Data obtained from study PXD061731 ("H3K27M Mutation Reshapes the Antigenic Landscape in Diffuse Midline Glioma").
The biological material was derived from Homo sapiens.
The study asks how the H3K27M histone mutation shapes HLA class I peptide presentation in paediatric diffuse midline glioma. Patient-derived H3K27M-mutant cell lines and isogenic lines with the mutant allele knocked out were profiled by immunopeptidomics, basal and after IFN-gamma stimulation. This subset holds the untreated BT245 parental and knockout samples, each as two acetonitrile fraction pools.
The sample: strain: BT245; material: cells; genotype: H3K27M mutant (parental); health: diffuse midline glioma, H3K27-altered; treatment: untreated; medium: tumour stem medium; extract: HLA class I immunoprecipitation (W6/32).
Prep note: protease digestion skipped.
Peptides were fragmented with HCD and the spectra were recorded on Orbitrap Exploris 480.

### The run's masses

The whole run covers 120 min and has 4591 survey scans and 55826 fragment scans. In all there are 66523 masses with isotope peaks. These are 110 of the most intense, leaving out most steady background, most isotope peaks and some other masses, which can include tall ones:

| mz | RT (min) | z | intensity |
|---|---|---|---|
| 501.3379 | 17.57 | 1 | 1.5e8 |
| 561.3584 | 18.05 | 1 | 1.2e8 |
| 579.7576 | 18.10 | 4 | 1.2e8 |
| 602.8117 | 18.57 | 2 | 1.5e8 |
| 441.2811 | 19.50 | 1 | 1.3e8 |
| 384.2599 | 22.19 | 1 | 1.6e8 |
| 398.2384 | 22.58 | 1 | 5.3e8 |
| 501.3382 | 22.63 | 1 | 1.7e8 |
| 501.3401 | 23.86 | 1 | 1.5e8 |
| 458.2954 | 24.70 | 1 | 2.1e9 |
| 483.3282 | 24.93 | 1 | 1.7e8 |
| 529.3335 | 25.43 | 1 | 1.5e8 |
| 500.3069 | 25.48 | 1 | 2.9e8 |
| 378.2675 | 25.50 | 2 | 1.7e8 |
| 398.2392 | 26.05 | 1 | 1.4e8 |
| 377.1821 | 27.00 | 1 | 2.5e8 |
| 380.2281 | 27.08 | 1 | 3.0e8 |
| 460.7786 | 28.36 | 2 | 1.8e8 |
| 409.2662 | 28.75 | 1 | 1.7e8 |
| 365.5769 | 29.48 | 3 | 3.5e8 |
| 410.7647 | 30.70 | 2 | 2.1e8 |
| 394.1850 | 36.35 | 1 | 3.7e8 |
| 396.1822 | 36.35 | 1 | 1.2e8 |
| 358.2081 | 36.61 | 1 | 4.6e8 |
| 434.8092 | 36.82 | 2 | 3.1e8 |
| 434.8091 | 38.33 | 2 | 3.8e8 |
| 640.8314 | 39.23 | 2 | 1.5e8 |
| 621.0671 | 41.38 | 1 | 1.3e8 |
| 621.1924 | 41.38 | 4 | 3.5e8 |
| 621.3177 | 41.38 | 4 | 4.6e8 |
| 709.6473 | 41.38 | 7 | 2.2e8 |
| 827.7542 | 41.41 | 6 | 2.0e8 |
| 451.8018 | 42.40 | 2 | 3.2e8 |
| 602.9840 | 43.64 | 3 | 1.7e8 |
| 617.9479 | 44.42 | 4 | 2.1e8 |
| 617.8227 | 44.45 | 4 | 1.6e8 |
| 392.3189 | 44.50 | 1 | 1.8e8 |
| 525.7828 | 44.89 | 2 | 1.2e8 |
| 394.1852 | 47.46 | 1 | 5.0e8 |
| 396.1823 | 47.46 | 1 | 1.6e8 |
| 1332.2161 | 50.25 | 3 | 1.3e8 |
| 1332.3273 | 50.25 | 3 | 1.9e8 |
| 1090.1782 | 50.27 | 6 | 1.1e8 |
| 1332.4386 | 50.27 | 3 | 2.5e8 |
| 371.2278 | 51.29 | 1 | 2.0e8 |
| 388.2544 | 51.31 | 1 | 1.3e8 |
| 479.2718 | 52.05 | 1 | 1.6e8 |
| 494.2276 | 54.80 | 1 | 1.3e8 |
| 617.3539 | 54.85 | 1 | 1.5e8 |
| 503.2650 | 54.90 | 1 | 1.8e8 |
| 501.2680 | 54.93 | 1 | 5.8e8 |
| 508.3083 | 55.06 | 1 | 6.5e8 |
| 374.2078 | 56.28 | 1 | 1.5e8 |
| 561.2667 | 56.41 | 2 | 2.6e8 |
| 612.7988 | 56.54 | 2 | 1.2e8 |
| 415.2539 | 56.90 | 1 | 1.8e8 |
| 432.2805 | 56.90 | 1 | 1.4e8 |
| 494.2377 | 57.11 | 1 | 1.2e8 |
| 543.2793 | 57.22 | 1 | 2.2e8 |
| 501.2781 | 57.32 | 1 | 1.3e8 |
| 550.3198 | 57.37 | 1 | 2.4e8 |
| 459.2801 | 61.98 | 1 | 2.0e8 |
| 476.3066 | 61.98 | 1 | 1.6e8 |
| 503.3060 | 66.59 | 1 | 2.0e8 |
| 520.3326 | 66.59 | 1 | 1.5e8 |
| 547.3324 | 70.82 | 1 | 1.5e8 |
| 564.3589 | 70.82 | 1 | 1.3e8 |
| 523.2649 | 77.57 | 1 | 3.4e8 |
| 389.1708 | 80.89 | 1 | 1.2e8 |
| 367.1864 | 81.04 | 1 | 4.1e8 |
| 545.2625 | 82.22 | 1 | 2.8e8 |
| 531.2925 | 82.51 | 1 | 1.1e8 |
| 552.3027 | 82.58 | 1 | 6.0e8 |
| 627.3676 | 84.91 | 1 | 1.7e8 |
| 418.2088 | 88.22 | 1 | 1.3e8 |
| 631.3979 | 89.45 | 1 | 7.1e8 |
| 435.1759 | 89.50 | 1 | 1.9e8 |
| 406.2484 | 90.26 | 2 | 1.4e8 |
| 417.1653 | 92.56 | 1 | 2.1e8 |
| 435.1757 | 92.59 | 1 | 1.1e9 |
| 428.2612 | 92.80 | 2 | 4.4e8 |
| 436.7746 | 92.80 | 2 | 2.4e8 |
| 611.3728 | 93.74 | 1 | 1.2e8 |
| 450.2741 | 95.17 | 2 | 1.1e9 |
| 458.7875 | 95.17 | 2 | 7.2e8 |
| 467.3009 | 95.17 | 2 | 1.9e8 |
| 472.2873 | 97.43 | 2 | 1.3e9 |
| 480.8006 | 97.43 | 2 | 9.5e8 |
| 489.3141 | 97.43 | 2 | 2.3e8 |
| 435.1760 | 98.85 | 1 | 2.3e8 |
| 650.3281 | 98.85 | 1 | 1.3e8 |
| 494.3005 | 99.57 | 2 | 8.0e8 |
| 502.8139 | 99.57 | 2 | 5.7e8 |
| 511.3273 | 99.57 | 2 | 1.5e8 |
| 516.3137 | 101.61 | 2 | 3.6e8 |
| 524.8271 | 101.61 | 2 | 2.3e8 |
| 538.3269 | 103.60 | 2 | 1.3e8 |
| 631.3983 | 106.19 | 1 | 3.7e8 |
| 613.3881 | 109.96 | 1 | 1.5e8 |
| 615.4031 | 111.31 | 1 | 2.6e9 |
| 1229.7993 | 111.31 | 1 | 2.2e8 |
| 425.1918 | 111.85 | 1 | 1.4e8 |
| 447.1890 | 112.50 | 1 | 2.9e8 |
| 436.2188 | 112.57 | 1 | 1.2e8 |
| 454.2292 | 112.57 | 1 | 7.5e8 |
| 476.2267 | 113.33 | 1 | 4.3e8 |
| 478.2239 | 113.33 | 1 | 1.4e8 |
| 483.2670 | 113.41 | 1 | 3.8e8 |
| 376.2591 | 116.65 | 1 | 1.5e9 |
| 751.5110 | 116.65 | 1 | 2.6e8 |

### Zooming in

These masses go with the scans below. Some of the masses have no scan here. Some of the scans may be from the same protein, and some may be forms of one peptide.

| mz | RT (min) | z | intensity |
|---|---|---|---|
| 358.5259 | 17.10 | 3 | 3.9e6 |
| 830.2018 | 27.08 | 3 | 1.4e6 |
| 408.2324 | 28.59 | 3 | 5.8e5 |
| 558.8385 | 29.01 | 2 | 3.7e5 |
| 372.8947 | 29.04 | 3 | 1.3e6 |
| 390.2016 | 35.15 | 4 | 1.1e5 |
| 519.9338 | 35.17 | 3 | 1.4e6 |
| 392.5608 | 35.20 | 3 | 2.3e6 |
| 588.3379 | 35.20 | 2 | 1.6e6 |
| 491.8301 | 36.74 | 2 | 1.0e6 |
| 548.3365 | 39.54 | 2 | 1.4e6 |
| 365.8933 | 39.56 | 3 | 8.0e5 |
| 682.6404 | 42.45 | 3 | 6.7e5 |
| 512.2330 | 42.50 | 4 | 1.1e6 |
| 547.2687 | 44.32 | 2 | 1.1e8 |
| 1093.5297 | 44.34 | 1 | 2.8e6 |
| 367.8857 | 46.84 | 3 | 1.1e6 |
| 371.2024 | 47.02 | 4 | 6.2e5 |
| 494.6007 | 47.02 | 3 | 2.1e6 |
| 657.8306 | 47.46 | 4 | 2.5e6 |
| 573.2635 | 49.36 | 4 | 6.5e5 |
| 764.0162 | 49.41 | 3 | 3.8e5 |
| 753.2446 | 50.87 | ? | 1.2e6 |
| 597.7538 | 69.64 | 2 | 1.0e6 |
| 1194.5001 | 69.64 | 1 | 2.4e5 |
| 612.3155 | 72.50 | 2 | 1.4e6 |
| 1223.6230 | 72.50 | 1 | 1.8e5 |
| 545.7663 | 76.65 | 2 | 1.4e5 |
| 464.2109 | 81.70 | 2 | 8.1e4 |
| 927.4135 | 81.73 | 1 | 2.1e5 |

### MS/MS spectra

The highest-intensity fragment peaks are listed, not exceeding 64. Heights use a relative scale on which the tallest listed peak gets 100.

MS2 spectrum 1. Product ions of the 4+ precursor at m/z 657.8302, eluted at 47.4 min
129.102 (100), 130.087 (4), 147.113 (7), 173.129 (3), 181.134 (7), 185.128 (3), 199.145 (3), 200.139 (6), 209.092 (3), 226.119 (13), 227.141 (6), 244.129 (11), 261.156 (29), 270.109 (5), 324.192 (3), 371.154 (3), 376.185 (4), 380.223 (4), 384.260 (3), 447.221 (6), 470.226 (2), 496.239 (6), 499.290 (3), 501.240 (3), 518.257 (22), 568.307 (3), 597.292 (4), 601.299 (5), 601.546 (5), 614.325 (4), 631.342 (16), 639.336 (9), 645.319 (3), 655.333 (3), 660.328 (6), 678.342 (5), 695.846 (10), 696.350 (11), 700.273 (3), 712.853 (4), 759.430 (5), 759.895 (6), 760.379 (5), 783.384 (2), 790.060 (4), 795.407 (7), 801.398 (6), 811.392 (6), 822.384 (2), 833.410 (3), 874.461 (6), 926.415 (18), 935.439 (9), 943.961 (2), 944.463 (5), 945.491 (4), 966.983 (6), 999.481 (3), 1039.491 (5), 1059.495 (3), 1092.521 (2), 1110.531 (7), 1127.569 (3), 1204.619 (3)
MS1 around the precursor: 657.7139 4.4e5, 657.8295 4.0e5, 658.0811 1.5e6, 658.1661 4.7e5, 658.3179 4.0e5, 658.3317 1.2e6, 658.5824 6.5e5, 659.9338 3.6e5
Interpretation: no reliable match

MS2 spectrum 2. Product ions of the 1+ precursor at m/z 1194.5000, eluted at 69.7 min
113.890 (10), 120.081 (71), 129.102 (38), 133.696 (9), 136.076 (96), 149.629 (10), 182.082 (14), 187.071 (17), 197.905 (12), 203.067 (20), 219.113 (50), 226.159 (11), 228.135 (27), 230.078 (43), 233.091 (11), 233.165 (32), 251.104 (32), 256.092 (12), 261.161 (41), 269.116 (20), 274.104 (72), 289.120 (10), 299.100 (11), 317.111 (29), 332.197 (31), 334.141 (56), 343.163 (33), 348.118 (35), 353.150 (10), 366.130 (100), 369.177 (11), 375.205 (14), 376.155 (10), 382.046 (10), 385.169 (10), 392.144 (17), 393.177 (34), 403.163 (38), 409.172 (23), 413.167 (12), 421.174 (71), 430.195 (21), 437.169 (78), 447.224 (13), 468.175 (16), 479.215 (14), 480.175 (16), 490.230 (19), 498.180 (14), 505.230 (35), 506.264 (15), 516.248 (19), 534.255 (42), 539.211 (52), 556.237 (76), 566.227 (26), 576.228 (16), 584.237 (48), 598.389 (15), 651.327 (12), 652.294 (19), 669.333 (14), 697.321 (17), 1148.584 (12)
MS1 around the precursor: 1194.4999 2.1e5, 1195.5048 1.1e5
Interpretation: YSDAFLNDSY
Assignment confidence: confident
Source protein: Cohesin subunit SA-1 (STAG1, Q8WVM7) (or a close relative)
Ions assigned:
| m/z | ion |
|---|---|
| 182.082 | y1 |
| 269.116 | y2 |
| 498.180 | y4 |
| 251.104 | b2 |
| 366.130 | b3 |
| 437.169 | b4 |
| 584.237 | b5 |
| 697.321 | b6 |
| 480.175 | y4-18 |
| 566.227 | b5-18 |
| 409.172 | a4 |
| 256.092 | int. SDA-18 |
| 274.104 | int. SDA |
| 299.100 | int. NDS-18 |
| 317.111 | int. NDS |
| 332.197 | int. AFL |
| 334.141 | int. DAF |
| 343.163 | int. LND |
| 375.205 | int. FLN |
| 421.174 | int. SDAF |
| 430.195 | int. LNDS |
| 447.224 | int. DAFL |
| 490.230 | int. FLND |
| 120.081 | imm(F) |
| 136.076 | imm(Y) |

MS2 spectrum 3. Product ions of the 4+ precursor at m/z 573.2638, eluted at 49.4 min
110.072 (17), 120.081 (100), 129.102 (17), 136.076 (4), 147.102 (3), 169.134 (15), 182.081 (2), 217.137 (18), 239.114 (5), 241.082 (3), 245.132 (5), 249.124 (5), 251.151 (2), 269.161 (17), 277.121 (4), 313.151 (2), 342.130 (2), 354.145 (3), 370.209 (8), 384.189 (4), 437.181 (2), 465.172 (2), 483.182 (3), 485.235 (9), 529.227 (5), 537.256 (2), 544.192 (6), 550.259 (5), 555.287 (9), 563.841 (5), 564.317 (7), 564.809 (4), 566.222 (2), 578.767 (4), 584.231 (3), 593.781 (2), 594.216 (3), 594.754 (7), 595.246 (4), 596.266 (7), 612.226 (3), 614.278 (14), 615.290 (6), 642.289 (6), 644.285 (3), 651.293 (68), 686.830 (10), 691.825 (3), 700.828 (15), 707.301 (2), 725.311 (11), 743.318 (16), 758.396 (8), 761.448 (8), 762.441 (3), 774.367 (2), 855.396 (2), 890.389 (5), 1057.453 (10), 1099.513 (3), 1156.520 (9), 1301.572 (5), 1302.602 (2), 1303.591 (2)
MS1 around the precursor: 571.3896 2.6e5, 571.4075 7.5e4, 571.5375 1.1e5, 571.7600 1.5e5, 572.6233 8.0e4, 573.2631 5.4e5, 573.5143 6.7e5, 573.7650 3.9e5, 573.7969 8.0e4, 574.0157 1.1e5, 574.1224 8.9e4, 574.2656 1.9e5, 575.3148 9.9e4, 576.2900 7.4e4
Interpretation: LMGGKRDPEDSDVFEEDTHL
Assignment confidence: confident
Source protein: Podocalyxin-like protein 2 (PODXL2, Q9NZ53)
Ions assigned:
| m/z | ion |
|---|---|
| 269.161 | y2 |
| 370.209 | y3 |
| 485.235 | y4 |
| 614.278 | y5 |
| 743.318 | y6 |
| 890.389 | y7 |
| 596.266 | y10(2+) |
| 245.132 | b2 |
| 758.396 | b7 |
| 1099.513 | b10 |
| 550.259 | b10(2+) |
| 593.781 | b11(2+) |
| 1301.572 | b12 |
| 651.293 | b12(2+) |
| 700.828 | b13(2+) |
| 774.367 | b14(2+) |
| 251.151 | y2-18 |
| 725.311 | y6-18 |
| 642.289 | b12-18(2+) |
| 691.825 | b13-18(2+) |
| 217.137 | a2 |
| 239.114 | int. TH |
| 249.124 | int. FE-28 |
| 277.121 | int. FE |
| 342.130 | int. DPE |
| 483.182 | int. EDTH |
| 544.192 | int. PEDSD |
| 110.072 | imm(H) |
| 120.081 | imm(F) |

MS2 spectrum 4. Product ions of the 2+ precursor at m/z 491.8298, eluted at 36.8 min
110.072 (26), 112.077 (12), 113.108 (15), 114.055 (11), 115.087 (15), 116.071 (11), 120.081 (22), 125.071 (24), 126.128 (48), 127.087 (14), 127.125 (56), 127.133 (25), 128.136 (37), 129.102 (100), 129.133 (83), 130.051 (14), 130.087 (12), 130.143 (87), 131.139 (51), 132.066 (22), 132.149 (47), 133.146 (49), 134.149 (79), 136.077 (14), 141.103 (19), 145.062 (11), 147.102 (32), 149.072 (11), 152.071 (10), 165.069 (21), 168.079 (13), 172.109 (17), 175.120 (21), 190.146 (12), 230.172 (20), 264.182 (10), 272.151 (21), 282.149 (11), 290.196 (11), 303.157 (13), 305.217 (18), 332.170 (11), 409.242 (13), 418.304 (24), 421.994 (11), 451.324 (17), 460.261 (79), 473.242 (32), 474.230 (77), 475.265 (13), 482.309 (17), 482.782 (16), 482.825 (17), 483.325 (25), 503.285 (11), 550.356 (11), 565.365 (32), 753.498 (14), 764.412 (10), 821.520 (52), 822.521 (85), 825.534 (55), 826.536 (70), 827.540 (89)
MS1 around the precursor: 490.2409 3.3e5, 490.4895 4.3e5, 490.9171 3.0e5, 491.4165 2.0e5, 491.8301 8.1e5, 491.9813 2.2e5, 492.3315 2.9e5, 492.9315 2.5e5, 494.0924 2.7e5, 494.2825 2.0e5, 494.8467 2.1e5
Interpretation: no reliable match

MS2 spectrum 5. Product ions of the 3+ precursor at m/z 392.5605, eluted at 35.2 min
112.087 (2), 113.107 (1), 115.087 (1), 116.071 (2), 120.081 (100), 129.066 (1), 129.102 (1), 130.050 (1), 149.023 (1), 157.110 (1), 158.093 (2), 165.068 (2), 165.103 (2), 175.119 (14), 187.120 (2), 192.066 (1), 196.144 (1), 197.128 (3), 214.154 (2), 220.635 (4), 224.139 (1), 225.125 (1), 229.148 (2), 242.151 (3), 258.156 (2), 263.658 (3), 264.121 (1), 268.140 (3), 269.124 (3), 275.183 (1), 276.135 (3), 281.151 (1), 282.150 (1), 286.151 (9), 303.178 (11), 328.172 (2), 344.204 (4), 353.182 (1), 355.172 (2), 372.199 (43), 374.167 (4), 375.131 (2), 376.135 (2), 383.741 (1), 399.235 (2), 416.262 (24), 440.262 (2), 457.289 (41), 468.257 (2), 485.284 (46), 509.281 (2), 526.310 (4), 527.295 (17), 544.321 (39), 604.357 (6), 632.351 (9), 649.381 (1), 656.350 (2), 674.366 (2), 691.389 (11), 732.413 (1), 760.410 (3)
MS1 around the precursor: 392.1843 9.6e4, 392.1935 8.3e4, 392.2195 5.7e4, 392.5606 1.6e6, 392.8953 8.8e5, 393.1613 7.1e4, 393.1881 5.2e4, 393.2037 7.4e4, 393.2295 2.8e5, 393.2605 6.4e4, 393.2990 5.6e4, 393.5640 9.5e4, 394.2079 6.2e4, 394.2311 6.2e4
Interpretation: RTNIFQIQR
Assignment confidence: confident
Source protein: E3 ubiquitin-protein ligase HUWE1 (HUWE1, Q7Z6Z7)
Ions assigned:
| m/z | ion |
|---|---|
| 175.119 | y1 |
| 303.178 | y2 |
| 416.262 | y3 |
| 544.321 | y4 |
| 691.389 | y5 |
| 258.156 | b2 |
| 372.199 | b3 |
| 485.284 | b4 |
| 632.351 | b5 |
| 760.410 | b6 |
| 157.110 | y1-18 |
| 158.093 | y1-17 |
| 286.151 | y2-17 |
| 399.235 | y3-17 |
| 526.310 | y4-18 |
| 527.295 | y4-17 |
| 674.366 | y5-17 |
| 355.172 | b3-17 |
| 468.257 | b4-17 |
| 344.204 | a3 |
| 457.289 | a4 |
| 604.357 | a5 |
| 732.413 | a6 |
| 214.154 | int. QI-28 |
| 242.151 | int. QI |
| 276.135 | int. FQ |
| 112.087 | imm(R-17) |
| 120.081 | imm(F) |

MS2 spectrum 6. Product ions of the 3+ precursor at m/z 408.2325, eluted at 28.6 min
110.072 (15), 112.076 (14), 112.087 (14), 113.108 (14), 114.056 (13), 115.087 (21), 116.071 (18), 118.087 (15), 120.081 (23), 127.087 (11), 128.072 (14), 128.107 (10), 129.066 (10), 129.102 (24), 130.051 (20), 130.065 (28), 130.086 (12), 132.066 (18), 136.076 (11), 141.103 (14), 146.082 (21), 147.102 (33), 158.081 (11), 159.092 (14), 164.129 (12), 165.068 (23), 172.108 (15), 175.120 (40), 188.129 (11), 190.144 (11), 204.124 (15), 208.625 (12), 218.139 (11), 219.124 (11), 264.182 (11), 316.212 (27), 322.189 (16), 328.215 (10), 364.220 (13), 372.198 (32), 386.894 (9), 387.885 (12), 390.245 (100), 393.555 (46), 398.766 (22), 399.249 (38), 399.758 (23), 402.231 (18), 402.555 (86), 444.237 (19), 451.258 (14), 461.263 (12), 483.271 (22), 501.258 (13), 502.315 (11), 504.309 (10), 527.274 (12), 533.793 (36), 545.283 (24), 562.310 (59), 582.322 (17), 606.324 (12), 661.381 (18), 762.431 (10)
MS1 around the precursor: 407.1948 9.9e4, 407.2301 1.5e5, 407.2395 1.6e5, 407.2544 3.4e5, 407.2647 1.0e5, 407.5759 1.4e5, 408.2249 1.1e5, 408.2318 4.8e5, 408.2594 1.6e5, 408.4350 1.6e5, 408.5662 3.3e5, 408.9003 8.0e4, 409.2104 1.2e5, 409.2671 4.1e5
Interpretation: RTWTVTRFR
Assignment confidence: confident
Source protein: BTB/POZ domain-containing protein KCTD3 (KCTD3, Q9Y597)
Ions assigned:
| m/z | ion |
|---|---|
| 175.120 | y1 |
| 322.189 | y2 |
| 483.271 | y7(2+) |
| 533.793 | y8(2+) |
| 444.237 | b3 |
| 545.283 | b4 |
| 451.258 | b7(2+) |
| 461.263 | y3-17 |
| 562.310 | y4-17 |
| 661.381 | y5-17 |
| 762.431 | y6-17 |
| 527.274 | b4-18 |
| 402.231 | precursor-18(3+) |
| 402.555 | precursor-17(3+) |
| 112.087 | imm(R-17) |
| 120.081 | imm(F) |
| 159.092 | imm(W) |

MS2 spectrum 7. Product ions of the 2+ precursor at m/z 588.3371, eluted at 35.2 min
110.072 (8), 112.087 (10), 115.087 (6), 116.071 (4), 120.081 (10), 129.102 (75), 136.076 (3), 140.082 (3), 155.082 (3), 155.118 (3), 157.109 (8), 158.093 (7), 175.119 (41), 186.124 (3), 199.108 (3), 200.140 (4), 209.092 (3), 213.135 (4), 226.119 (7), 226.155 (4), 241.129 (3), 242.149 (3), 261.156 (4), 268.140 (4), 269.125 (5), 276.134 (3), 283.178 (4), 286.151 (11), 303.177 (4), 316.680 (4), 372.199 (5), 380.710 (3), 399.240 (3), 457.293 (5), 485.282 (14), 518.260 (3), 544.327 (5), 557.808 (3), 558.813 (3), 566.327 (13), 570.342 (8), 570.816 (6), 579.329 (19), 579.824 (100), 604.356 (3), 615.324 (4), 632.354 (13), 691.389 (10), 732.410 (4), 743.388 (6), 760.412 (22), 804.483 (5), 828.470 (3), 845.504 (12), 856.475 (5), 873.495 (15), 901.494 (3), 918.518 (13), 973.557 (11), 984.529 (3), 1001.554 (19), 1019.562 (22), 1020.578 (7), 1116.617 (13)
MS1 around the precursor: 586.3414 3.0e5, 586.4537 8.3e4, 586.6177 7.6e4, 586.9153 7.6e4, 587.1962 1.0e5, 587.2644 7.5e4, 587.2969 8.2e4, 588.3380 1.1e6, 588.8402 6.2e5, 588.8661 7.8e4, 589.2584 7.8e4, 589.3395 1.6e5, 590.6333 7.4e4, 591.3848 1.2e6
The same neutral mass as scan 5, in a different charge state and at about the same time. Recurring here: that scan's b3, b4, b5, b6, y1, y2, y4 and y5.
Interpretation: RTNIFQIQR
Assignment confidence: confident
Source protein: E3 ubiquitin-protein ligase HUWE1 (HUWE1, Q7Z6Z7)
Ions assigned:
| m/z | ion |
|---|---|
| 175.119 | y1 |
| 303.177 | y2 |
| 544.327 | y4 |
| 691.389 | y5 |
| 804.483 | y6 |
| 918.518 | y7 |
| 1019.562 | y8 |
| 372.199 | b3 |
| 485.282 | b4 |
| 632.354 | b5 |
| 316.680 | b5(2+) |
| 760.412 | b6 |
| 380.710 | b6(2+) |
| 873.495 | b7 |
| 1001.554 | b8 |
| 157.109 | y1-18 |
| 158.093 | y1-17 |
| 286.151 | y2-17 |
| 399.240 | y3-17 |
| 901.494 | y7-17 |
| 241.129 | b2-17 |
| 615.324 | b5-17 |
| 743.388 | b6-17 |
| 856.475 | b7-17 |
| 984.529 | b8-17 |
| 604.356 | a5 |
| 845.504 | a7 |
| 973.557 | a8 |
| 579.329 | precursor-18(2+) |
| 579.824 | precursor-17(2+) |
| 242.149 | int. QI |
| 276.134 | int. FQ |
| 112.087 | imm(R-17) |
| 120.081 | imm(F) |

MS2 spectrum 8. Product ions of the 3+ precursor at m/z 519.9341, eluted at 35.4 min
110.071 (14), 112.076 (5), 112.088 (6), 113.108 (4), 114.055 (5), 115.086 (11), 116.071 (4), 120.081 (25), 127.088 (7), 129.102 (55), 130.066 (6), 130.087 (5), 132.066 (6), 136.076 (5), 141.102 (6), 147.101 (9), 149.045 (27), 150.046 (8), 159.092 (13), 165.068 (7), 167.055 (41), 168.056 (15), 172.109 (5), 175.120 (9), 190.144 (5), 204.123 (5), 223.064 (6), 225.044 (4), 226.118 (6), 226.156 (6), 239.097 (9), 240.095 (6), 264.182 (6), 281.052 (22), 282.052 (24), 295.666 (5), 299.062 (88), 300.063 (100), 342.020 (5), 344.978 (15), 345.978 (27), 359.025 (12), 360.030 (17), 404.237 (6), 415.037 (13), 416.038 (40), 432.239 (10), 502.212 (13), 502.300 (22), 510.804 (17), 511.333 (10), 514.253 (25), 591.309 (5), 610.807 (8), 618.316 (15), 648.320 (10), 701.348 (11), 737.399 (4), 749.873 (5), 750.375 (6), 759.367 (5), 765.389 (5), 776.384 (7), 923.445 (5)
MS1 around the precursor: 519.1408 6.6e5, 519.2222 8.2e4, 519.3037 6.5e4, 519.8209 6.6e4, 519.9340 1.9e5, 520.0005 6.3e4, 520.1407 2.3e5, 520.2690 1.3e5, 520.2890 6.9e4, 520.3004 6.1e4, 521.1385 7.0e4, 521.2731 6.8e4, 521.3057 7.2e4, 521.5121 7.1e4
Interpretation: RQFWFQGNRYR
Assignment confidence: confident
Source protein: Alpha-ketoglutarate-dependent dioxygenase FTO (FTO, Q9C0B1)
Ions assigned:
| m/z | ion |
|---|---|
| 175.120 | y1 |
| 701.348 | y10(2+) |
| 432.239 | b3 |
| 618.316 | b4 |
| 765.389 | b5 |
| 610.807 | b9(2+) |
| 591.309 | y4-17 |
| 648.320 | y5-17 |
| 776.384 | y6-17 |
| 923.445 | y7-17 |
| 404.237 | a3 |
| 514.253 | precursor-17(3+) |
| 112.088 | imm(R-17) |
| 120.081 | imm(F) |
| 136.076 | imm(Y) |
| 159.092 | imm(W) |

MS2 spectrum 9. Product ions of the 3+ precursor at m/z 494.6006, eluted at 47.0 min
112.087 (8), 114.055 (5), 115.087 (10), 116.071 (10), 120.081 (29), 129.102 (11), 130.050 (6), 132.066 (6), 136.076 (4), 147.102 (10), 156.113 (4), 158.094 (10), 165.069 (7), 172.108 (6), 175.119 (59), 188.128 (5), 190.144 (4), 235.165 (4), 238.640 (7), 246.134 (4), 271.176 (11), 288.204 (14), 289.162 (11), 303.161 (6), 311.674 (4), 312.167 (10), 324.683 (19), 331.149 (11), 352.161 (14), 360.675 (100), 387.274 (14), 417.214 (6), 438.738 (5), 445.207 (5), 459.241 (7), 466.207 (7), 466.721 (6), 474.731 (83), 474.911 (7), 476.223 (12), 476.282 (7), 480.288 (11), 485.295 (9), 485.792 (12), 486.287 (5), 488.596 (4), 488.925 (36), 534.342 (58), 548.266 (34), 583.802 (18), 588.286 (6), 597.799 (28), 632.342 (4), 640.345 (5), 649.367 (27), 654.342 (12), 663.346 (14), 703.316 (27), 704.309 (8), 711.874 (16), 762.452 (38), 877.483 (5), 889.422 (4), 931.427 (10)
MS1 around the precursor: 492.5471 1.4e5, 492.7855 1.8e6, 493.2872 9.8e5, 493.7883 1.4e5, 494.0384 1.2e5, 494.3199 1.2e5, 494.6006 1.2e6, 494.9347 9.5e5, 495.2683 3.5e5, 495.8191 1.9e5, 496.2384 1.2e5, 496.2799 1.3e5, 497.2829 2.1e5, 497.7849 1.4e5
Interpretation: RYREDLDFVLR
Assignment confidence: confident
Source protein: Multidrug resistance-associated protein 1 (ABCC1, P33527)
Ions assigned:
| m/z | ion |
|---|---|
| 175.119 | y1 |
| 288.204 | y2 |
| 387.274 | y3 |
| 534.342 | y4 |
| 649.367 | y5 |
| 762.452 | y6 |
| 877.483 | y7 |
| 663.346 | y10(2+) |
| 238.640 | b3(2+) |
| 303.161 | b4(2+) |
| 360.675 | b5(2+) |
| 417.214 | b6(2+) |
| 474.731 | b7(2+) |
| 548.266 | b8(2+) |
| 597.799 | b9(2+) |
| 654.342 | b10(2+) |
| 158.094 | y1-17 |
| 271.176 | y2-17 |
| 632.342 | y5-17 |
| 588.286 | b4-17 |
| 703.316 | b5-17 |
| 352.161 | b5-17(2+) |
| 931.427 | b7-17 |
| 488.596 | precursor-18(3+) |
| 488.925 | precursor-17(3+) |
| 112.087 | imm(R-17) |
| 120.081 | imm(F) |
| 136.076 | imm(Y) |

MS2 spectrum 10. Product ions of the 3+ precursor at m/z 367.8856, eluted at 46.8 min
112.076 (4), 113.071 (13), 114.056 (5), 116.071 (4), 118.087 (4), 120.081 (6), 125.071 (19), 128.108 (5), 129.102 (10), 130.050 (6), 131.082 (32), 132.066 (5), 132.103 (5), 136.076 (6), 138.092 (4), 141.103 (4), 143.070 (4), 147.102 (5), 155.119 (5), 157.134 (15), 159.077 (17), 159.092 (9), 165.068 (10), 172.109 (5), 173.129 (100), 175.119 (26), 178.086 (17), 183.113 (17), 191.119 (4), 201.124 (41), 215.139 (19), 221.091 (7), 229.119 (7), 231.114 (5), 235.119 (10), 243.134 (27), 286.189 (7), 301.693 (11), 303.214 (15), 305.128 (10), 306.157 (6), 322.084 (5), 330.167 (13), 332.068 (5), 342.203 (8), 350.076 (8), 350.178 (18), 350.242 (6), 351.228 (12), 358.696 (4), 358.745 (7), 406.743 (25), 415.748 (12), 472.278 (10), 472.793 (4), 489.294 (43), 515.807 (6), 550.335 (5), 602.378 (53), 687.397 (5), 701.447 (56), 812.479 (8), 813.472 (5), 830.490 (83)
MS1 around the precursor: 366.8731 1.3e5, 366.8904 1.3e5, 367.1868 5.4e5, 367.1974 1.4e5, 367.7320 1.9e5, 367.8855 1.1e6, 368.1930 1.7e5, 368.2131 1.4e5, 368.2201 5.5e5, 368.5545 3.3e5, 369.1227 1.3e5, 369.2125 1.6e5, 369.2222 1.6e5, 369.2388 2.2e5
Interpretation: ASIEVLWKR
Assignment confidence: confident
Source protein: Putative KRAB domain-containing protein ZNF788 (ZNF788P, Q6ZQV5)
Ions assigned:
| m/z | ion |
|---|---|
| 175.119 | y1 |
| 303.214 | y2 |
| 489.294 | y3 |
| 602.378 | y4 |
| 301.693 | y4(2+) |
| 701.447 | y5 |
| 351.228 | y5(2+) |
| 830.490 | y6 |
| 415.748 | y6(2+) |
| 515.807 | y8(2+) |
| 159.077 | b2 |
| 286.189 | y2-17 |
| 812.479 | y6-18 |
| 406.743 | y6-18(2+) |
| 131.082 | a2 |
| 173.129 | int. SI-28 |
| 183.113 | int. SI-18 |
| 201.124 | int. SI |
| 215.139 | int. IE-28 |
| 229.119 | int. EV |
| 243.134 | int. IE |
| 330.167 | int. SIE |
| 342.203 | int. IEV |
| 159.092 | imm(W) |

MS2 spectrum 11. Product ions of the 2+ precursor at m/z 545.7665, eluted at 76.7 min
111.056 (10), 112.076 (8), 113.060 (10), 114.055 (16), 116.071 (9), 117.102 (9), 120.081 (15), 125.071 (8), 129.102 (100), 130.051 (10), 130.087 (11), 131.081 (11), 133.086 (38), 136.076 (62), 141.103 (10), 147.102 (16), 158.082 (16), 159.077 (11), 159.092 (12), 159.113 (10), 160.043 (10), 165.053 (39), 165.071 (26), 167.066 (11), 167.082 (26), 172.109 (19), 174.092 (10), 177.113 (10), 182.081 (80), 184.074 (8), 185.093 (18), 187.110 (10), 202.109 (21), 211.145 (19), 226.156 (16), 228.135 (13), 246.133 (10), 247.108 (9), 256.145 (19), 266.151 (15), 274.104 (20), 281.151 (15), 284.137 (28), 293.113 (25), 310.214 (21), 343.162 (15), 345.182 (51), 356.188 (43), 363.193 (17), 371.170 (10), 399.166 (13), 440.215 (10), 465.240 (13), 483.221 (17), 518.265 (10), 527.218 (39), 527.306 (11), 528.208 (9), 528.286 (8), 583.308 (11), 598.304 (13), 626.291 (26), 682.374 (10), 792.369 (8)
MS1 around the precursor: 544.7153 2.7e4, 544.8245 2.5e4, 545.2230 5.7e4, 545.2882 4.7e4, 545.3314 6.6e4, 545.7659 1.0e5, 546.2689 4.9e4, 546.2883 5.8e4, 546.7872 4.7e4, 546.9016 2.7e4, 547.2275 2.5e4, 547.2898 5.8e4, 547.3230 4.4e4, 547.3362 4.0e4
Interpretation: VQDPWPSVY
Assignment confidence: confident
Source protein: Neurocan core protein (NCAN, O14594)
Ions assigned:
| m/z | ion |
|---|---|
| 182.081 | y1 |
| 281.151 | y2 |
| 465.240 | y4 |
| 228.135 | b2 |
| 343.162 | b3 |
| 440.215 | b4 |
| 626.291 | b5 |
| 792.369 | b7-18 |
| 598.304 | a5 |
| 371.170 | int. WPS |
| 399.166 | int. DPW |
| 136.076 | imm(Y) |
| 159.092 | imm(W) |

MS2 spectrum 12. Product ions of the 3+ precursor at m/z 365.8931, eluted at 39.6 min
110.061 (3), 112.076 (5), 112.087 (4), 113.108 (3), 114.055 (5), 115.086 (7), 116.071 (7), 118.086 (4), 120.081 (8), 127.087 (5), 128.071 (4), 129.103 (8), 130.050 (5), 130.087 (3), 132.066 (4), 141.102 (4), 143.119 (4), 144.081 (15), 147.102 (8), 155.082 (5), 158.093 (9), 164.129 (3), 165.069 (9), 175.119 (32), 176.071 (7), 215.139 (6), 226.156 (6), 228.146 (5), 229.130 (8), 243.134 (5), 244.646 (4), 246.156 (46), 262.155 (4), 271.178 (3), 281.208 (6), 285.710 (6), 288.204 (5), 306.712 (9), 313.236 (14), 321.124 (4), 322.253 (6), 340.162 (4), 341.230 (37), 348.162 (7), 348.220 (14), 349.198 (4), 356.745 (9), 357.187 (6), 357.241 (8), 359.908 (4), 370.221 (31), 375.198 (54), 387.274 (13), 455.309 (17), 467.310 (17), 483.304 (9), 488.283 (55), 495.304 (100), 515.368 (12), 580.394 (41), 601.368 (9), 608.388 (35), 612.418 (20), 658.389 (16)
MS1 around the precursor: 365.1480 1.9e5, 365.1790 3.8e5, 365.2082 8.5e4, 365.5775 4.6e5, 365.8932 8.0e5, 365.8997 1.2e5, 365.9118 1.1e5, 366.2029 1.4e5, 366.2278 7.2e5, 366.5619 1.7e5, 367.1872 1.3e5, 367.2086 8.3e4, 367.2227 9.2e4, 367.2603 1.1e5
Interpretation: RALPGLLEAR
Assignment confidence: confident
Source protein: Embigin (EMB, Q6PCB8)
Ions assigned:
| m/z | ion |
|---|---|
| 175.119 | y1 |
| 246.156 | y2 |
| 375.198 | y3 |
| 488.283 | y4 |
| 244.646 | y4(2+) |
| 601.368 | y5 |
| 658.389 | y6 |
| 228.146 | b2 |
| 341.230 | b3 |
| 495.304 | b5 |
| 608.388 | b6 |
| 158.093 | y1-17 |
| 229.130 | y2-17 |
| 357.187 | y3-18 |
| 313.236 | a3 |
| 467.310 | a5 |
| 580.394 | a6 |
| 127.087 | int. PG-28 |
| 155.082 | int. PG |
| 215.139 | int. LE-28 |
| 243.134 | int. LE |
| 112.087 | imm(R-17) |
Further peaks fit a co-eluting peptide: RVNIPKVLR, charge 3, m/z 365.58; its peaks: y2 288.204, b3 370.221, y3 387.274, b4 483.304, y4 515.368, y5 612.418

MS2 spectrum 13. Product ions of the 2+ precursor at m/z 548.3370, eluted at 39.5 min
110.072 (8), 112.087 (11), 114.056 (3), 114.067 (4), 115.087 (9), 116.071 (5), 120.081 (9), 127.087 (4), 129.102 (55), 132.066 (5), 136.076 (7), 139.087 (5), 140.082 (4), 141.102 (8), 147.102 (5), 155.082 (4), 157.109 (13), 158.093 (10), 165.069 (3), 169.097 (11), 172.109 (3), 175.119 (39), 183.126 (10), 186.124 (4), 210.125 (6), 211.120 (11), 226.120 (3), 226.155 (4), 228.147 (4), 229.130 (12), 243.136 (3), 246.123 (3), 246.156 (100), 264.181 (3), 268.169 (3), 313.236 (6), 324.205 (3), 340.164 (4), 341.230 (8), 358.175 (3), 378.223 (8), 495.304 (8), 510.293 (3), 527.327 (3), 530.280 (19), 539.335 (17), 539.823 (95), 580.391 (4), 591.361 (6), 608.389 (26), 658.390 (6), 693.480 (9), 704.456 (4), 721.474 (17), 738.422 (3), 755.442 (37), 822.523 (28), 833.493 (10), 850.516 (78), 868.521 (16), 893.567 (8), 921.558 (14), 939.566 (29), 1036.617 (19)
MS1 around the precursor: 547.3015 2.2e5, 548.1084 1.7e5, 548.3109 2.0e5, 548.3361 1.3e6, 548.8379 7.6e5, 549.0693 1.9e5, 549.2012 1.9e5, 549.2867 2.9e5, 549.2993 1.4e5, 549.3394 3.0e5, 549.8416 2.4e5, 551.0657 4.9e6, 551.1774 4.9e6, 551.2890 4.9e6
Same neutral mass as scan 12, in a different charge state and at about the same time. The peaks in common include scan 12's b2, b3, b5, b6, y1, y2 and y6.
Interpretation: RALPGLLEAR
Assignment confidence: confident
Source protein: Embigin (EMB, Q6PCB8)
Ions assigned:
| m/z | ion |
|---|---|
| 175.119 | y1 |
| 246.156 | y2 |
| 658.390 | y6 |
| 755.442 | y7 |
| 378.223 | y7(2+) |
| 868.521 | y8 |
| 939.566 | y9 |
| 228.147 | b2 |
| 341.230 | b3 |
| 495.304 | b5 |
| 608.389 | b6 |
| 721.474 | b7 |
| 850.516 | b8 |
| 921.558 | b9 |
| 157.109 | y1-18 |
| 158.093 | y1-17 |
| 229.130 | y2-17 |
| 358.175 | y3-17 |
| 738.422 | y7-17 |
| 211.120 | b2-17 |
| 324.205 | b3-17 |
| 591.361 | b6-17 |
| 833.493 | b8-17 |
| 313.236 | a3 |
| 580.391 | a6 |
| 693.480 | a7 |
| 822.523 | a8 |
| 539.335 | precursor-18(2+) |
| 539.823 | precursor-17(2+) |
| 127.087 | int. PG-28 |
| 155.082 | int. PG |
| 243.136 | int. LE |
| 268.169 | int. LPG |
| 510.293 | int. PGLLE |
| 112.087 | imm(R-17) |

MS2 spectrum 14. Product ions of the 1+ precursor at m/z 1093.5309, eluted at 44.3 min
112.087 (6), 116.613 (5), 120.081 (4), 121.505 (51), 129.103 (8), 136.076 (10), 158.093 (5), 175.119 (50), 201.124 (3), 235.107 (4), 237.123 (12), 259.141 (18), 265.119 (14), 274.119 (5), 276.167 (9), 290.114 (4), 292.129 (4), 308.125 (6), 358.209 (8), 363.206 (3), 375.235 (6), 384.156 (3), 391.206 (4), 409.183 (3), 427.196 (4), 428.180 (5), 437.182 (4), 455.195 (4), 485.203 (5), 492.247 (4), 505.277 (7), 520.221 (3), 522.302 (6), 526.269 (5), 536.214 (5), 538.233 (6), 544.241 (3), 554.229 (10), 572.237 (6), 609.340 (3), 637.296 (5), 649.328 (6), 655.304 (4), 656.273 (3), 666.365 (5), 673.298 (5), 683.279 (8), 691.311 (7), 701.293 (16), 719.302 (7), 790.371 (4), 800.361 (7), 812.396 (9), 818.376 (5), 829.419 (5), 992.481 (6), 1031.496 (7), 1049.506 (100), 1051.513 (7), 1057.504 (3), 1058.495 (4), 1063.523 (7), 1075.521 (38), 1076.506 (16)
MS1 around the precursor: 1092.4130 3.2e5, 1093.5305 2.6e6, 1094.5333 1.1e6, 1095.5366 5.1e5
Interpretation: TYYGSFVTR
Assignment confidence: confident
Source protein: Eukaryotic translation initiation factor 3 subunit H (EIF3H, O15372)
Ions assigned:
| m/z | ion |
|---|---|
| 175.119 | y1 |
| 276.167 | y2 |
| 375.235 | y3 |
| 522.302 | y4 |
| 609.340 | y5 |
| 666.365 | y6 |
| 829.419 | y7 |
| 992.481 | y8 |
| 265.119 | b2 |
| 428.180 | b3 |
| 485.203 | b4 |
| 572.237 | b5 |
| 719.302 | b6 |
| 818.376 | b7 |
| 505.277 | y4-17 |
| 649.328 | y6-17 |
| 812.396 | y7-17 |
| 554.229 | b5-18 |
| 701.293 | b6-18 |
| 800.361 | b7-18 |
| 237.123 | a2 |
| 544.241 | a5 |
| 691.311 | a6 |
| 1075.521 | precursor-18 |
| 1076.506 | precursor-17 |
| 201.124 | int. VT |
| 235.107 | int. SF |
| 274.119 | int. GSF-18 |
| 290.114 | int. YGS-18 |
| 292.129 | int. GSF |
| 308.125 | int. YGS |
| 384.156 | int. YYG |
| 455.195 | int. YGSF |
| 112.087 | imm(R-17) |
| 120.081 | imm(F) |
| 136.076 | imm(Y) |

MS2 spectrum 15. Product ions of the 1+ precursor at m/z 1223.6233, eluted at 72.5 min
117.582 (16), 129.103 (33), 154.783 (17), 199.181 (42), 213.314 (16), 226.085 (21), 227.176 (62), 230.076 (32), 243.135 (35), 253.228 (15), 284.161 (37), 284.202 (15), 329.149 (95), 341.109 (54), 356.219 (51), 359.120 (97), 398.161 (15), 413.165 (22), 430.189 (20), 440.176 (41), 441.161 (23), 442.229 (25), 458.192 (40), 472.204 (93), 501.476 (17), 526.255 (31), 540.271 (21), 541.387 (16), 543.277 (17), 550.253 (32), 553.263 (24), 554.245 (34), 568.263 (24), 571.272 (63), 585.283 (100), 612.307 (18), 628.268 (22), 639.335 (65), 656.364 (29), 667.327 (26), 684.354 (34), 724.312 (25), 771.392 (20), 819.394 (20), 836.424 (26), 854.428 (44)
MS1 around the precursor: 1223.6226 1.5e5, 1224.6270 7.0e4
Interpretation: LLENDVSTLGY
Assignment confidence: confident
Source protein: E3 ubiquitin-protein ligase HUWE1 (HUWE1, Q7Z6Z7)
Ions assigned:
| m/z | ion |
|---|---|
| 540.271 | y5 |
| 639.335 | y6 |
| 227.176 | b2 |
| 356.219 | b3 |
| 585.283 | b5 |
| 684.354 | b6 |
| 771.392 | b7 |
| 568.263 | b5-17 |
| 667.327 | b6-17 |
| 854.428 | b8-18 |
| 199.181 | a2 |
| 656.364 | a6 |
| 329.149 | int. NDV |
| 341.109 | int. END-18 |
| 359.120 | int. END |
| 458.192 | int. ENDV |
| 472.204 | int. LEND |

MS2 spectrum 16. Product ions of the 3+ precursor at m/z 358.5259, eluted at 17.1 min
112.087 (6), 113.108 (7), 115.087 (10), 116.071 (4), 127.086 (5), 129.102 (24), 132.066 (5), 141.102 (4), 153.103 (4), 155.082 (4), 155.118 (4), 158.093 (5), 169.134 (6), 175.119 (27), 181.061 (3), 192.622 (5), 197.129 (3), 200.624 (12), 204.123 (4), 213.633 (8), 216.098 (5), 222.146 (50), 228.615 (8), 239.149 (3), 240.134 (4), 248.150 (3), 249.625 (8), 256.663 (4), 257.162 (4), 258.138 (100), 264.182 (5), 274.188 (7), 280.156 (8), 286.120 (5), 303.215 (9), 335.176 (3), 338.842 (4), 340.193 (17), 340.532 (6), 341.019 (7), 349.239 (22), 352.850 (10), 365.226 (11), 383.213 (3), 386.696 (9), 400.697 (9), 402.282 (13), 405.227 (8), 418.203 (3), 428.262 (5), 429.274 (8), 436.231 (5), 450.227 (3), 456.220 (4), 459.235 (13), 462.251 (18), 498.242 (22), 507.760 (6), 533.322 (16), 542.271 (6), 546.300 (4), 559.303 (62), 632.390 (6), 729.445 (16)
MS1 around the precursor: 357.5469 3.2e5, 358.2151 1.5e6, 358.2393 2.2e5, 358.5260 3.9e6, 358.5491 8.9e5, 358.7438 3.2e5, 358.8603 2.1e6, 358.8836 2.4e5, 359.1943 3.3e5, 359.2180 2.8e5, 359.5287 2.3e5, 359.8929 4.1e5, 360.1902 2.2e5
Interpretation: RSRDPGMVR
Assignment confidence: confident
Source protein: DNA replication licensing factor MCM7 (MCM7, P33993)
Ions assigned:
| m/z | ion |
|---|---|
| 175.119 | y1 |
| 274.188 | y2 |
| 405.227 | y3 |
| 462.251 | y4 |
| 559.303 | y5 |
| 280.156 | y5(2+) |
| 459.235 | y8(2+) |
| 200.624 | b3(2+) |
| 258.138 | b4(2+) |
| 335.176 | b6(2+) |
| 400.697 | b7(2+) |
| 450.227 | b8(2+) |
| 158.093 | y1-17 |
| 257.162 | y2-17 |
| 542.271 | y5-17 |
| 383.213 | b3-17 |
| 498.242 | b4-17 |
| 249.625 | b4-17(2+) |
| 352.850 | precursor-17(3+) |
| 127.086 | int. PG-28 |
| 155.082 | int. PG |
| 286.120 | int. PGM |
| 456.220 | int. SRDP |
| 112.087 | imm(R-17) |
Further peaks fit a co-eluting peptide: SQKPVMVKR, charge 3, m/z 358.21; its peaks: b2 216.098, y2 303.215, y3 402.282, y4 533.322, y5 632.390, y6 729.445

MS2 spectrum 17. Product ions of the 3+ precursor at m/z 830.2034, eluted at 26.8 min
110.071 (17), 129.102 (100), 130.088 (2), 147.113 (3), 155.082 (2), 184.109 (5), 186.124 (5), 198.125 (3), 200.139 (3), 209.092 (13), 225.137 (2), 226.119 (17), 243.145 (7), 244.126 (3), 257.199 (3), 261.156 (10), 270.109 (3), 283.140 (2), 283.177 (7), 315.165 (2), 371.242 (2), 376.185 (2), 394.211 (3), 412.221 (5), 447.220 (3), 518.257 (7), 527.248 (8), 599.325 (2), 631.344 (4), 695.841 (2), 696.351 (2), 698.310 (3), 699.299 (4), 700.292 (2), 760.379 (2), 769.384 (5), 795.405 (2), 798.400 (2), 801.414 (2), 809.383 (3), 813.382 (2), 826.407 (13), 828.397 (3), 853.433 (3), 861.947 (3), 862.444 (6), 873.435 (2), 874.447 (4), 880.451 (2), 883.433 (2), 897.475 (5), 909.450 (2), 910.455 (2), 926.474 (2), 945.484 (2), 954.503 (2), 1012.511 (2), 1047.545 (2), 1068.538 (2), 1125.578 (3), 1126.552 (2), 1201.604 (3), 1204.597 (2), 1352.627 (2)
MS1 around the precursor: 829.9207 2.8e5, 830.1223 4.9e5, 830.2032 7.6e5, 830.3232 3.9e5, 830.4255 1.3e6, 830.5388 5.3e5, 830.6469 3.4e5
Interpretation: not identified

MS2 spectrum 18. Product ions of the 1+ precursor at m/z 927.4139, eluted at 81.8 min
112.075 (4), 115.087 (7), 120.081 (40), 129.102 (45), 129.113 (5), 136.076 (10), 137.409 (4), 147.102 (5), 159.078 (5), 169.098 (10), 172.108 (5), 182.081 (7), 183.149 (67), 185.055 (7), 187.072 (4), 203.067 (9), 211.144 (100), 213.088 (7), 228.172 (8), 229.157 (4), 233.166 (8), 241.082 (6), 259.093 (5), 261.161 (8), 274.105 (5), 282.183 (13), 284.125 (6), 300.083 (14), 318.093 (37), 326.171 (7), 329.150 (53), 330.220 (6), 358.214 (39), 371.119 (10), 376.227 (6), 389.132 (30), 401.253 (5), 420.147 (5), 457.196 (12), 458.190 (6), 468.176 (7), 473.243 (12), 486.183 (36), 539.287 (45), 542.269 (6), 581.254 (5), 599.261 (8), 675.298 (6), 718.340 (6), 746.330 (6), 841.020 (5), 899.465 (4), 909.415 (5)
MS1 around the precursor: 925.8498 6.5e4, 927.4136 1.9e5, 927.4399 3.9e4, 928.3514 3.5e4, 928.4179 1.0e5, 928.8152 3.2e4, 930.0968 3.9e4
Interpretation: DSDAPLFY
Assignment confidence: confident
Source protein: Protein-lysine N-methyltransferase SMYD4 (SMYD4, Q8IYR2)
Ions assigned:
| m/z | ion |
|---|---|
| 182.081 | y1 |
| 329.150 | y2 |
| 539.287 | y4 |
| 203.067 | b2 |
| 318.093 | b3 |
| 389.132 | b4 |
| 486.183 | b5 |
| 599.261 | b6 |
| 746.330 | b7 |
| 371.119 | b4-18 |
| 468.176 | b5-18 |
| 581.254 | b6-18 |
| 458.190 | a5 |
| 718.340 | a7 |
| 274.105 | int. SDA |
| 282.183 | int. APL |
| 284.125 | int. DAP |
| 358.214 | int. PLF |
| 120.081 | imm(F) |
| 136.076 | imm(Y) |

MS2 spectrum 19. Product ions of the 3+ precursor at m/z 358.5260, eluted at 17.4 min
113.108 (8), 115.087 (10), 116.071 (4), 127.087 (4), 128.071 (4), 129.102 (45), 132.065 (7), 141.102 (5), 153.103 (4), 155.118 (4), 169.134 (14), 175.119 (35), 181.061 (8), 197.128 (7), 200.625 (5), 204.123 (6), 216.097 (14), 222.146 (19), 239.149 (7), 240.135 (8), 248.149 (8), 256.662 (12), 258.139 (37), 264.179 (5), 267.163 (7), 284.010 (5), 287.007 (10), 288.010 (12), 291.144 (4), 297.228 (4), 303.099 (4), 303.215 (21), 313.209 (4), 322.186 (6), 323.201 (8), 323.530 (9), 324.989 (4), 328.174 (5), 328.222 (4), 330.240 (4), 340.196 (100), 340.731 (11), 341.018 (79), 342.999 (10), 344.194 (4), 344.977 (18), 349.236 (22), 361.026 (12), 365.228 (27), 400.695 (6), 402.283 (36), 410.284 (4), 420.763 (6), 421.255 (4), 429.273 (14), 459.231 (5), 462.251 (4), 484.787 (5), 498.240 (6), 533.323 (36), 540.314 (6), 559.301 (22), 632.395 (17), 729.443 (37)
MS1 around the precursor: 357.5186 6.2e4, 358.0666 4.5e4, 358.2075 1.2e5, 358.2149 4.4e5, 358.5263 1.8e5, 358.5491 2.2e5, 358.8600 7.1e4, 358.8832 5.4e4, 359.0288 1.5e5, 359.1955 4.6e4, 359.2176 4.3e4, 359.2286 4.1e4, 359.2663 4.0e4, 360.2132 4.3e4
The same precursor as scan 16 and at about the same time. Recurring here: scan 16's b3(2+), b4(2+), b7(2+), y1, y4, y5 and y8(2+).
Interpretation: RSRDPGMVR
Assignment confidence: fairly confident
Source protein: DNA replication licensing factor MCM7 (MCM7, P33993)
Ions assigned:
| m/z | ion |
|---|---|
| 175.119 | y1 |
| 462.251 | y4 |
| 559.301 | y5 |
| 459.231 | y8(2+) |
| 200.625 | b3(2+) |
| 258.139 | b4(2+) |
| 400.695 | b7(2+) |
| 498.240 | b4-17 |
Further peaks fit a co-eluting peptide: SQKPVMVKR, charge 3, m/z 358.21; its peaks: b2 216.097, y2 303.215, b3 344.194, y3 402.283, y4 533.323, b5 540.314, y5 632.395, y6 729.443

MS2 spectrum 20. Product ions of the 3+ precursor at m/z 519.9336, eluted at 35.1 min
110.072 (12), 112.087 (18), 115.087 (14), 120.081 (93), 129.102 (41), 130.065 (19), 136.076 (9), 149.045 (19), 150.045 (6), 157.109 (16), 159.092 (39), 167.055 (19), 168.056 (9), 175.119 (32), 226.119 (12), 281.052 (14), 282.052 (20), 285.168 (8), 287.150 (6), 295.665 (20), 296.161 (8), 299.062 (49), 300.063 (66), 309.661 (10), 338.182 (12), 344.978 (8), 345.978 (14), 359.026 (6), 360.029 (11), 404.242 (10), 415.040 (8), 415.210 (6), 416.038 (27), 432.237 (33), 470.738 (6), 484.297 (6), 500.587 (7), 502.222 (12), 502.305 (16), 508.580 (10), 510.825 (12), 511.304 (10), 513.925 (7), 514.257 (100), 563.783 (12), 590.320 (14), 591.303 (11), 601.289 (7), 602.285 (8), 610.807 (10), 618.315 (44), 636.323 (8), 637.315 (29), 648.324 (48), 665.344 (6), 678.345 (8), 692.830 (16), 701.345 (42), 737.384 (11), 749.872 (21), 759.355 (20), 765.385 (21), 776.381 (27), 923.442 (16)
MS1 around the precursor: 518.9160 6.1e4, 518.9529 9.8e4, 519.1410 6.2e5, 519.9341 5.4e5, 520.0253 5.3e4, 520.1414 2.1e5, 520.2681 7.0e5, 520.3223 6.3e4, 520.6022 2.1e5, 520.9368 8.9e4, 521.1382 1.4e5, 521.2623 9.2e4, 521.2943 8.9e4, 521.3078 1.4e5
The same precursor as scan 8 and at about the same time. Shared peaks include scan 8's b3, b4, b5, b9(2+), y1 and y10(2+).
Interpretation: RQFWFQGNRYR
Assignment confidence: confident
Source protein: Alpha-ketoglutarate-dependent dioxygenase FTO (FTO, Q9C0B1)
Ions assigned:
| m/z | ion |
|---|---|
| 175.119 | y1 |
| 338.182 | y2 |
| 665.344 | y5 |
| 470.738 | y7(2+) |
| 563.783 | y8(2+) |
| 637.315 | y9(2+) |
| 701.345 | y10(2+) |
| 285.168 | b2 |
| 432.237 | b3 |
| 618.315 | b4 |
| 309.661 | b4(2+) |
| 765.385 | b5 |
| 610.807 | b9(2+) |
| 157.109 | y1-18 |
| 590.320 | y4-18 |
| 591.303 | y4-17 |
| 648.324 | y5-17 |
| 776.381 | y6-17 |
| 923.442 | y7-17 |
| 692.830 | y10-17(2+) |
| 415.210 | b3-17 |
| 601.289 | b4-17 |
| 404.242 | a3 |
| 737.384 | a5 |
| 513.925 | precursor-18(3+) |
| 514.257 | precursor-17(3+) |
| 112.087 | imm(R-17) |
| 120.081 | imm(F) |
| 136.076 | imm(Y) |
| 159.092 | imm(W) |

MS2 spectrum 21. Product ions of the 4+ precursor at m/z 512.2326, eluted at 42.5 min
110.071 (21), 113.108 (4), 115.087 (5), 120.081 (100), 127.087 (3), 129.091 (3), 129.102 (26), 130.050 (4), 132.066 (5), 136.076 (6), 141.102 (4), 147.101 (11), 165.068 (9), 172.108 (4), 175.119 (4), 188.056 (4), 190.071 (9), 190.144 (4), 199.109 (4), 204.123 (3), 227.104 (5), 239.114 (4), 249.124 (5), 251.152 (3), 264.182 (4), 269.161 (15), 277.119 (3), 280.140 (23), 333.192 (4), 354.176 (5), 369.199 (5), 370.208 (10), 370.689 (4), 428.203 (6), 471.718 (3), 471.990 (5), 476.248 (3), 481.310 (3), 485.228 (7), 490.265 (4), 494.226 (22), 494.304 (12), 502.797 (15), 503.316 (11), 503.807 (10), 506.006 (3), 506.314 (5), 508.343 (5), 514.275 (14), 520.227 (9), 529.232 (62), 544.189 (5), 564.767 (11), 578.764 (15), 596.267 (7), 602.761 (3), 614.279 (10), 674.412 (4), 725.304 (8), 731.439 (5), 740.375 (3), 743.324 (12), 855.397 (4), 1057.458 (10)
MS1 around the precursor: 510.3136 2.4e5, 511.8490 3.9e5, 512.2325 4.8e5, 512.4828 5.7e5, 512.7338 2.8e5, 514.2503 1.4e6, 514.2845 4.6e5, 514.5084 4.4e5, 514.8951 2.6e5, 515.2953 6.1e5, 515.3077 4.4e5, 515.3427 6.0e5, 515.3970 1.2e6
Relative to scan 3, the neutral mass is about 244.12 Da lighter. The peaks in common include that scan's y2, y3, y5, y6 and y10(2+). Moved by the same mass, divided by the ion's charge: that scan's b7 to 514.275 (b5 here), b10 to 855.397 (b8 here), b10(2+) to 428.203 (b8(2+) here), b11(2+) to 471.718 (b9(2+) here), b12 to 1057.458 (b10 here).
Interpretation: GGKRDPEDSDVFEEDTHL
Assignment confidence: confident
Source protein: Podocalyxin-like protein 2 (PODXL2, Q9NZ53)
Ions assigned:
| m/z | ion |
|---|---|
| 269.161 | y2 |
| 370.208 | y3 |
| 614.279 | y5 |
| 743.324 | y6 |
| 596.267 | y10(2+) |
| 514.275 | b5 |
| 740.375 | b7 |
| 370.689 | b7(2+) |
| 855.397 | b8 |
| 428.203 | b8(2+) |
| 471.718 | b9(2+) |
| 1057.458 | b10 |
| 529.232 | b10(2+) |
| 578.764 | b11(2+) |
| 251.152 | y2-18 |
| 725.304 | y6-18 |
| 249.124 | b5-17(2+) |
| 520.227 | b10-18(2+) |
| 199.109 | int. PE-28 |
| 227.104 | int. PE |
| 239.114 | int. TH |
| 277.119 | int. FE |
| 544.189 | int. PEDSD |
| 110.071 | imm(H) |
| 120.081 | imm(F) |

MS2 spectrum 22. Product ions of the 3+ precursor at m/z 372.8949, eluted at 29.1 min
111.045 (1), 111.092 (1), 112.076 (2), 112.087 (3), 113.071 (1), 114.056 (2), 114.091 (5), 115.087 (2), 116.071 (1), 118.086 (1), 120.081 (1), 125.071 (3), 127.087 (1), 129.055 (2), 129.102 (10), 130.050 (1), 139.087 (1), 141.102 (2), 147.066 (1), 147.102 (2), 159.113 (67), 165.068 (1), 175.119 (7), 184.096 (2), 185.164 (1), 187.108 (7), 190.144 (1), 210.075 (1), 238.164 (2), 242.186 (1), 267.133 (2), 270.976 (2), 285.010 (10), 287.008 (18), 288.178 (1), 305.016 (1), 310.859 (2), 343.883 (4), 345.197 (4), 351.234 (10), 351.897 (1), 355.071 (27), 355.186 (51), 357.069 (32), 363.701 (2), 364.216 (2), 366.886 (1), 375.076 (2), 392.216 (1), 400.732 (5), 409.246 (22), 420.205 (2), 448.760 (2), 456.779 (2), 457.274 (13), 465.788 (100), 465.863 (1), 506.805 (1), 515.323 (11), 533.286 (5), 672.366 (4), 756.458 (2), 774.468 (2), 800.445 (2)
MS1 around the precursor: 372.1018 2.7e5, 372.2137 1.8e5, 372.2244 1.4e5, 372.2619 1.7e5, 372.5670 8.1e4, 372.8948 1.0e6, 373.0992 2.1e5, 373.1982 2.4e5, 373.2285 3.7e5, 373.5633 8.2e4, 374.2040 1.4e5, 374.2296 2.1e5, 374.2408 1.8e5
Interpretation: SVLKRLMNR
Assignment confidence: confident
Source protein: Dual specificity protein phosphatase 4 (DUSP4, Q13115)
Ions assigned:
| m/z | ion |
|---|---|
| 175.119 | y1 |
| 420.205 | y3 |
| 533.286 | y4 |
| 345.197 | y5(2+) |
| 409.246 | y6(2+) |
| 465.788 | y7(2+) |
| 310.859 | y7(3+) |
| 515.323 | y8(2+) |
| 343.883 | y8(3+) |
| 187.108 | b2 |
| 672.366 | y5-17 |
| 400.732 | y6-17(2+) |
| 457.274 | y7-17(2+) |
| 506.805 | y8-17(2+) |
| 159.113 | a2 |
| 242.186 | int. LK |
| 112.087 | imm(R-17) |

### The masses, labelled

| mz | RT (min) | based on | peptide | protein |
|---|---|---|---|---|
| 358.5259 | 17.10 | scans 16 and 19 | RSRDPGMVR | MCM7 |
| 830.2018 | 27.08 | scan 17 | no label | - |
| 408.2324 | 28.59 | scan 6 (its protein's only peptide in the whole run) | RTWTVTRFR | KCTD3 (rests on one peptide) |
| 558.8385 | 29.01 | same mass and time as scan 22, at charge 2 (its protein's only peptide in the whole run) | SVLKRLMNR | DUSP4 (rests on one peptide) |
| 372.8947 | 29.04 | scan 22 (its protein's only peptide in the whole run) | SVLKRLMNR | DUSP4 (rests on one peptide) |
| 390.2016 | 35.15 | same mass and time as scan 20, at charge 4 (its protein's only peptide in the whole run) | RQFWFQGNRYR | FTO (rests on one peptide) |
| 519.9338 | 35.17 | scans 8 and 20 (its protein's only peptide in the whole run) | RQFWFQGNRYR | FTO (rests on one peptide) |
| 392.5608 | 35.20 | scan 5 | RTNIFQIQR | HUWE1 |
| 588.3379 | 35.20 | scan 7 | RTNIFQIQR | HUWE1 |
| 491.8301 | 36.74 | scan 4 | no label | - |
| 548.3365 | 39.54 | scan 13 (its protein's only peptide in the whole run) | RALPGLLEAR | EMB (rests on one peptide) |
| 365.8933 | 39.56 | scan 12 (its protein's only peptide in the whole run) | RALPGLLEAR | EMB (rests on one peptide) |
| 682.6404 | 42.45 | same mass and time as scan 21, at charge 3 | GGKRDPEDSDVFEEDTHL | PODXL2 |
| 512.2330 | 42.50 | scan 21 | GGKRDPEDSDVFEEDTHL | PODXL2 |
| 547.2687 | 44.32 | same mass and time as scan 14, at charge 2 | TYYGSFVTR | EIF3H |
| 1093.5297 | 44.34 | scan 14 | TYYGSFVTR | EIF3H |
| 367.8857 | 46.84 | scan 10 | ASIEVLWKR | ZNF788P |
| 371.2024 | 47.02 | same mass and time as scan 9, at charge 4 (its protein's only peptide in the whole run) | RYREDLDFVLR | ABCC1 (rests on one peptide) |
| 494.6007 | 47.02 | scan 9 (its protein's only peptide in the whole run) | RYREDLDFVLR | ABCC1 (rests on one peptide) |
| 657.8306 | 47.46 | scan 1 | no label | - |
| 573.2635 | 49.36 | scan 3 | LMGGKRDPEDSDVFEEDTHL | PODXL2 |
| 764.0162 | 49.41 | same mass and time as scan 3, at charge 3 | LMGGKRDPEDSDVFEEDTHL | PODXL2 |
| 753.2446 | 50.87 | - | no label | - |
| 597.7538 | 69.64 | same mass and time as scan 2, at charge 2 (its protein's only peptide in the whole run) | YSDAFLNDSY | STAG1 (or a close relative) (rests on one peptide) |
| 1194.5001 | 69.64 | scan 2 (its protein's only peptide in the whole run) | YSDAFLNDSY | STAG1 (or a close relative) (rests on one peptide) |
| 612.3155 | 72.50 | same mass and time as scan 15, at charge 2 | LLENDVSTLGY | HUWE1 |
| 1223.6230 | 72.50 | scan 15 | LLENDVSTLGY | HUWE1 |
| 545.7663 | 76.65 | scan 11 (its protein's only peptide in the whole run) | VQDPWPSVY | NCAN (rests on one peptide) |
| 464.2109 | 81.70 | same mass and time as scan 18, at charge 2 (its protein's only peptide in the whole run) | DSDAPLFY | SMYD4 (rests on one peptide) |
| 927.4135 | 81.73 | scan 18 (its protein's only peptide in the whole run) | DSDAPLFY | SMYD4 (rests on one peptide) |

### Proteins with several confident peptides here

- Scans 3 and 21: 2 peptides of Podocalyxin-like protein 2 (PODXL2, Q9NZ53). These scans cover residues 586-605 of its 605 residues.
- Scans 5, 7 and 15: 2 peptides of E3 ubiquitin-protein ligase HUWE1 (HUWE1, Q7Z6Z7). These scans cover residues 3297-3305 and 4160-4170 of its 4374 residues.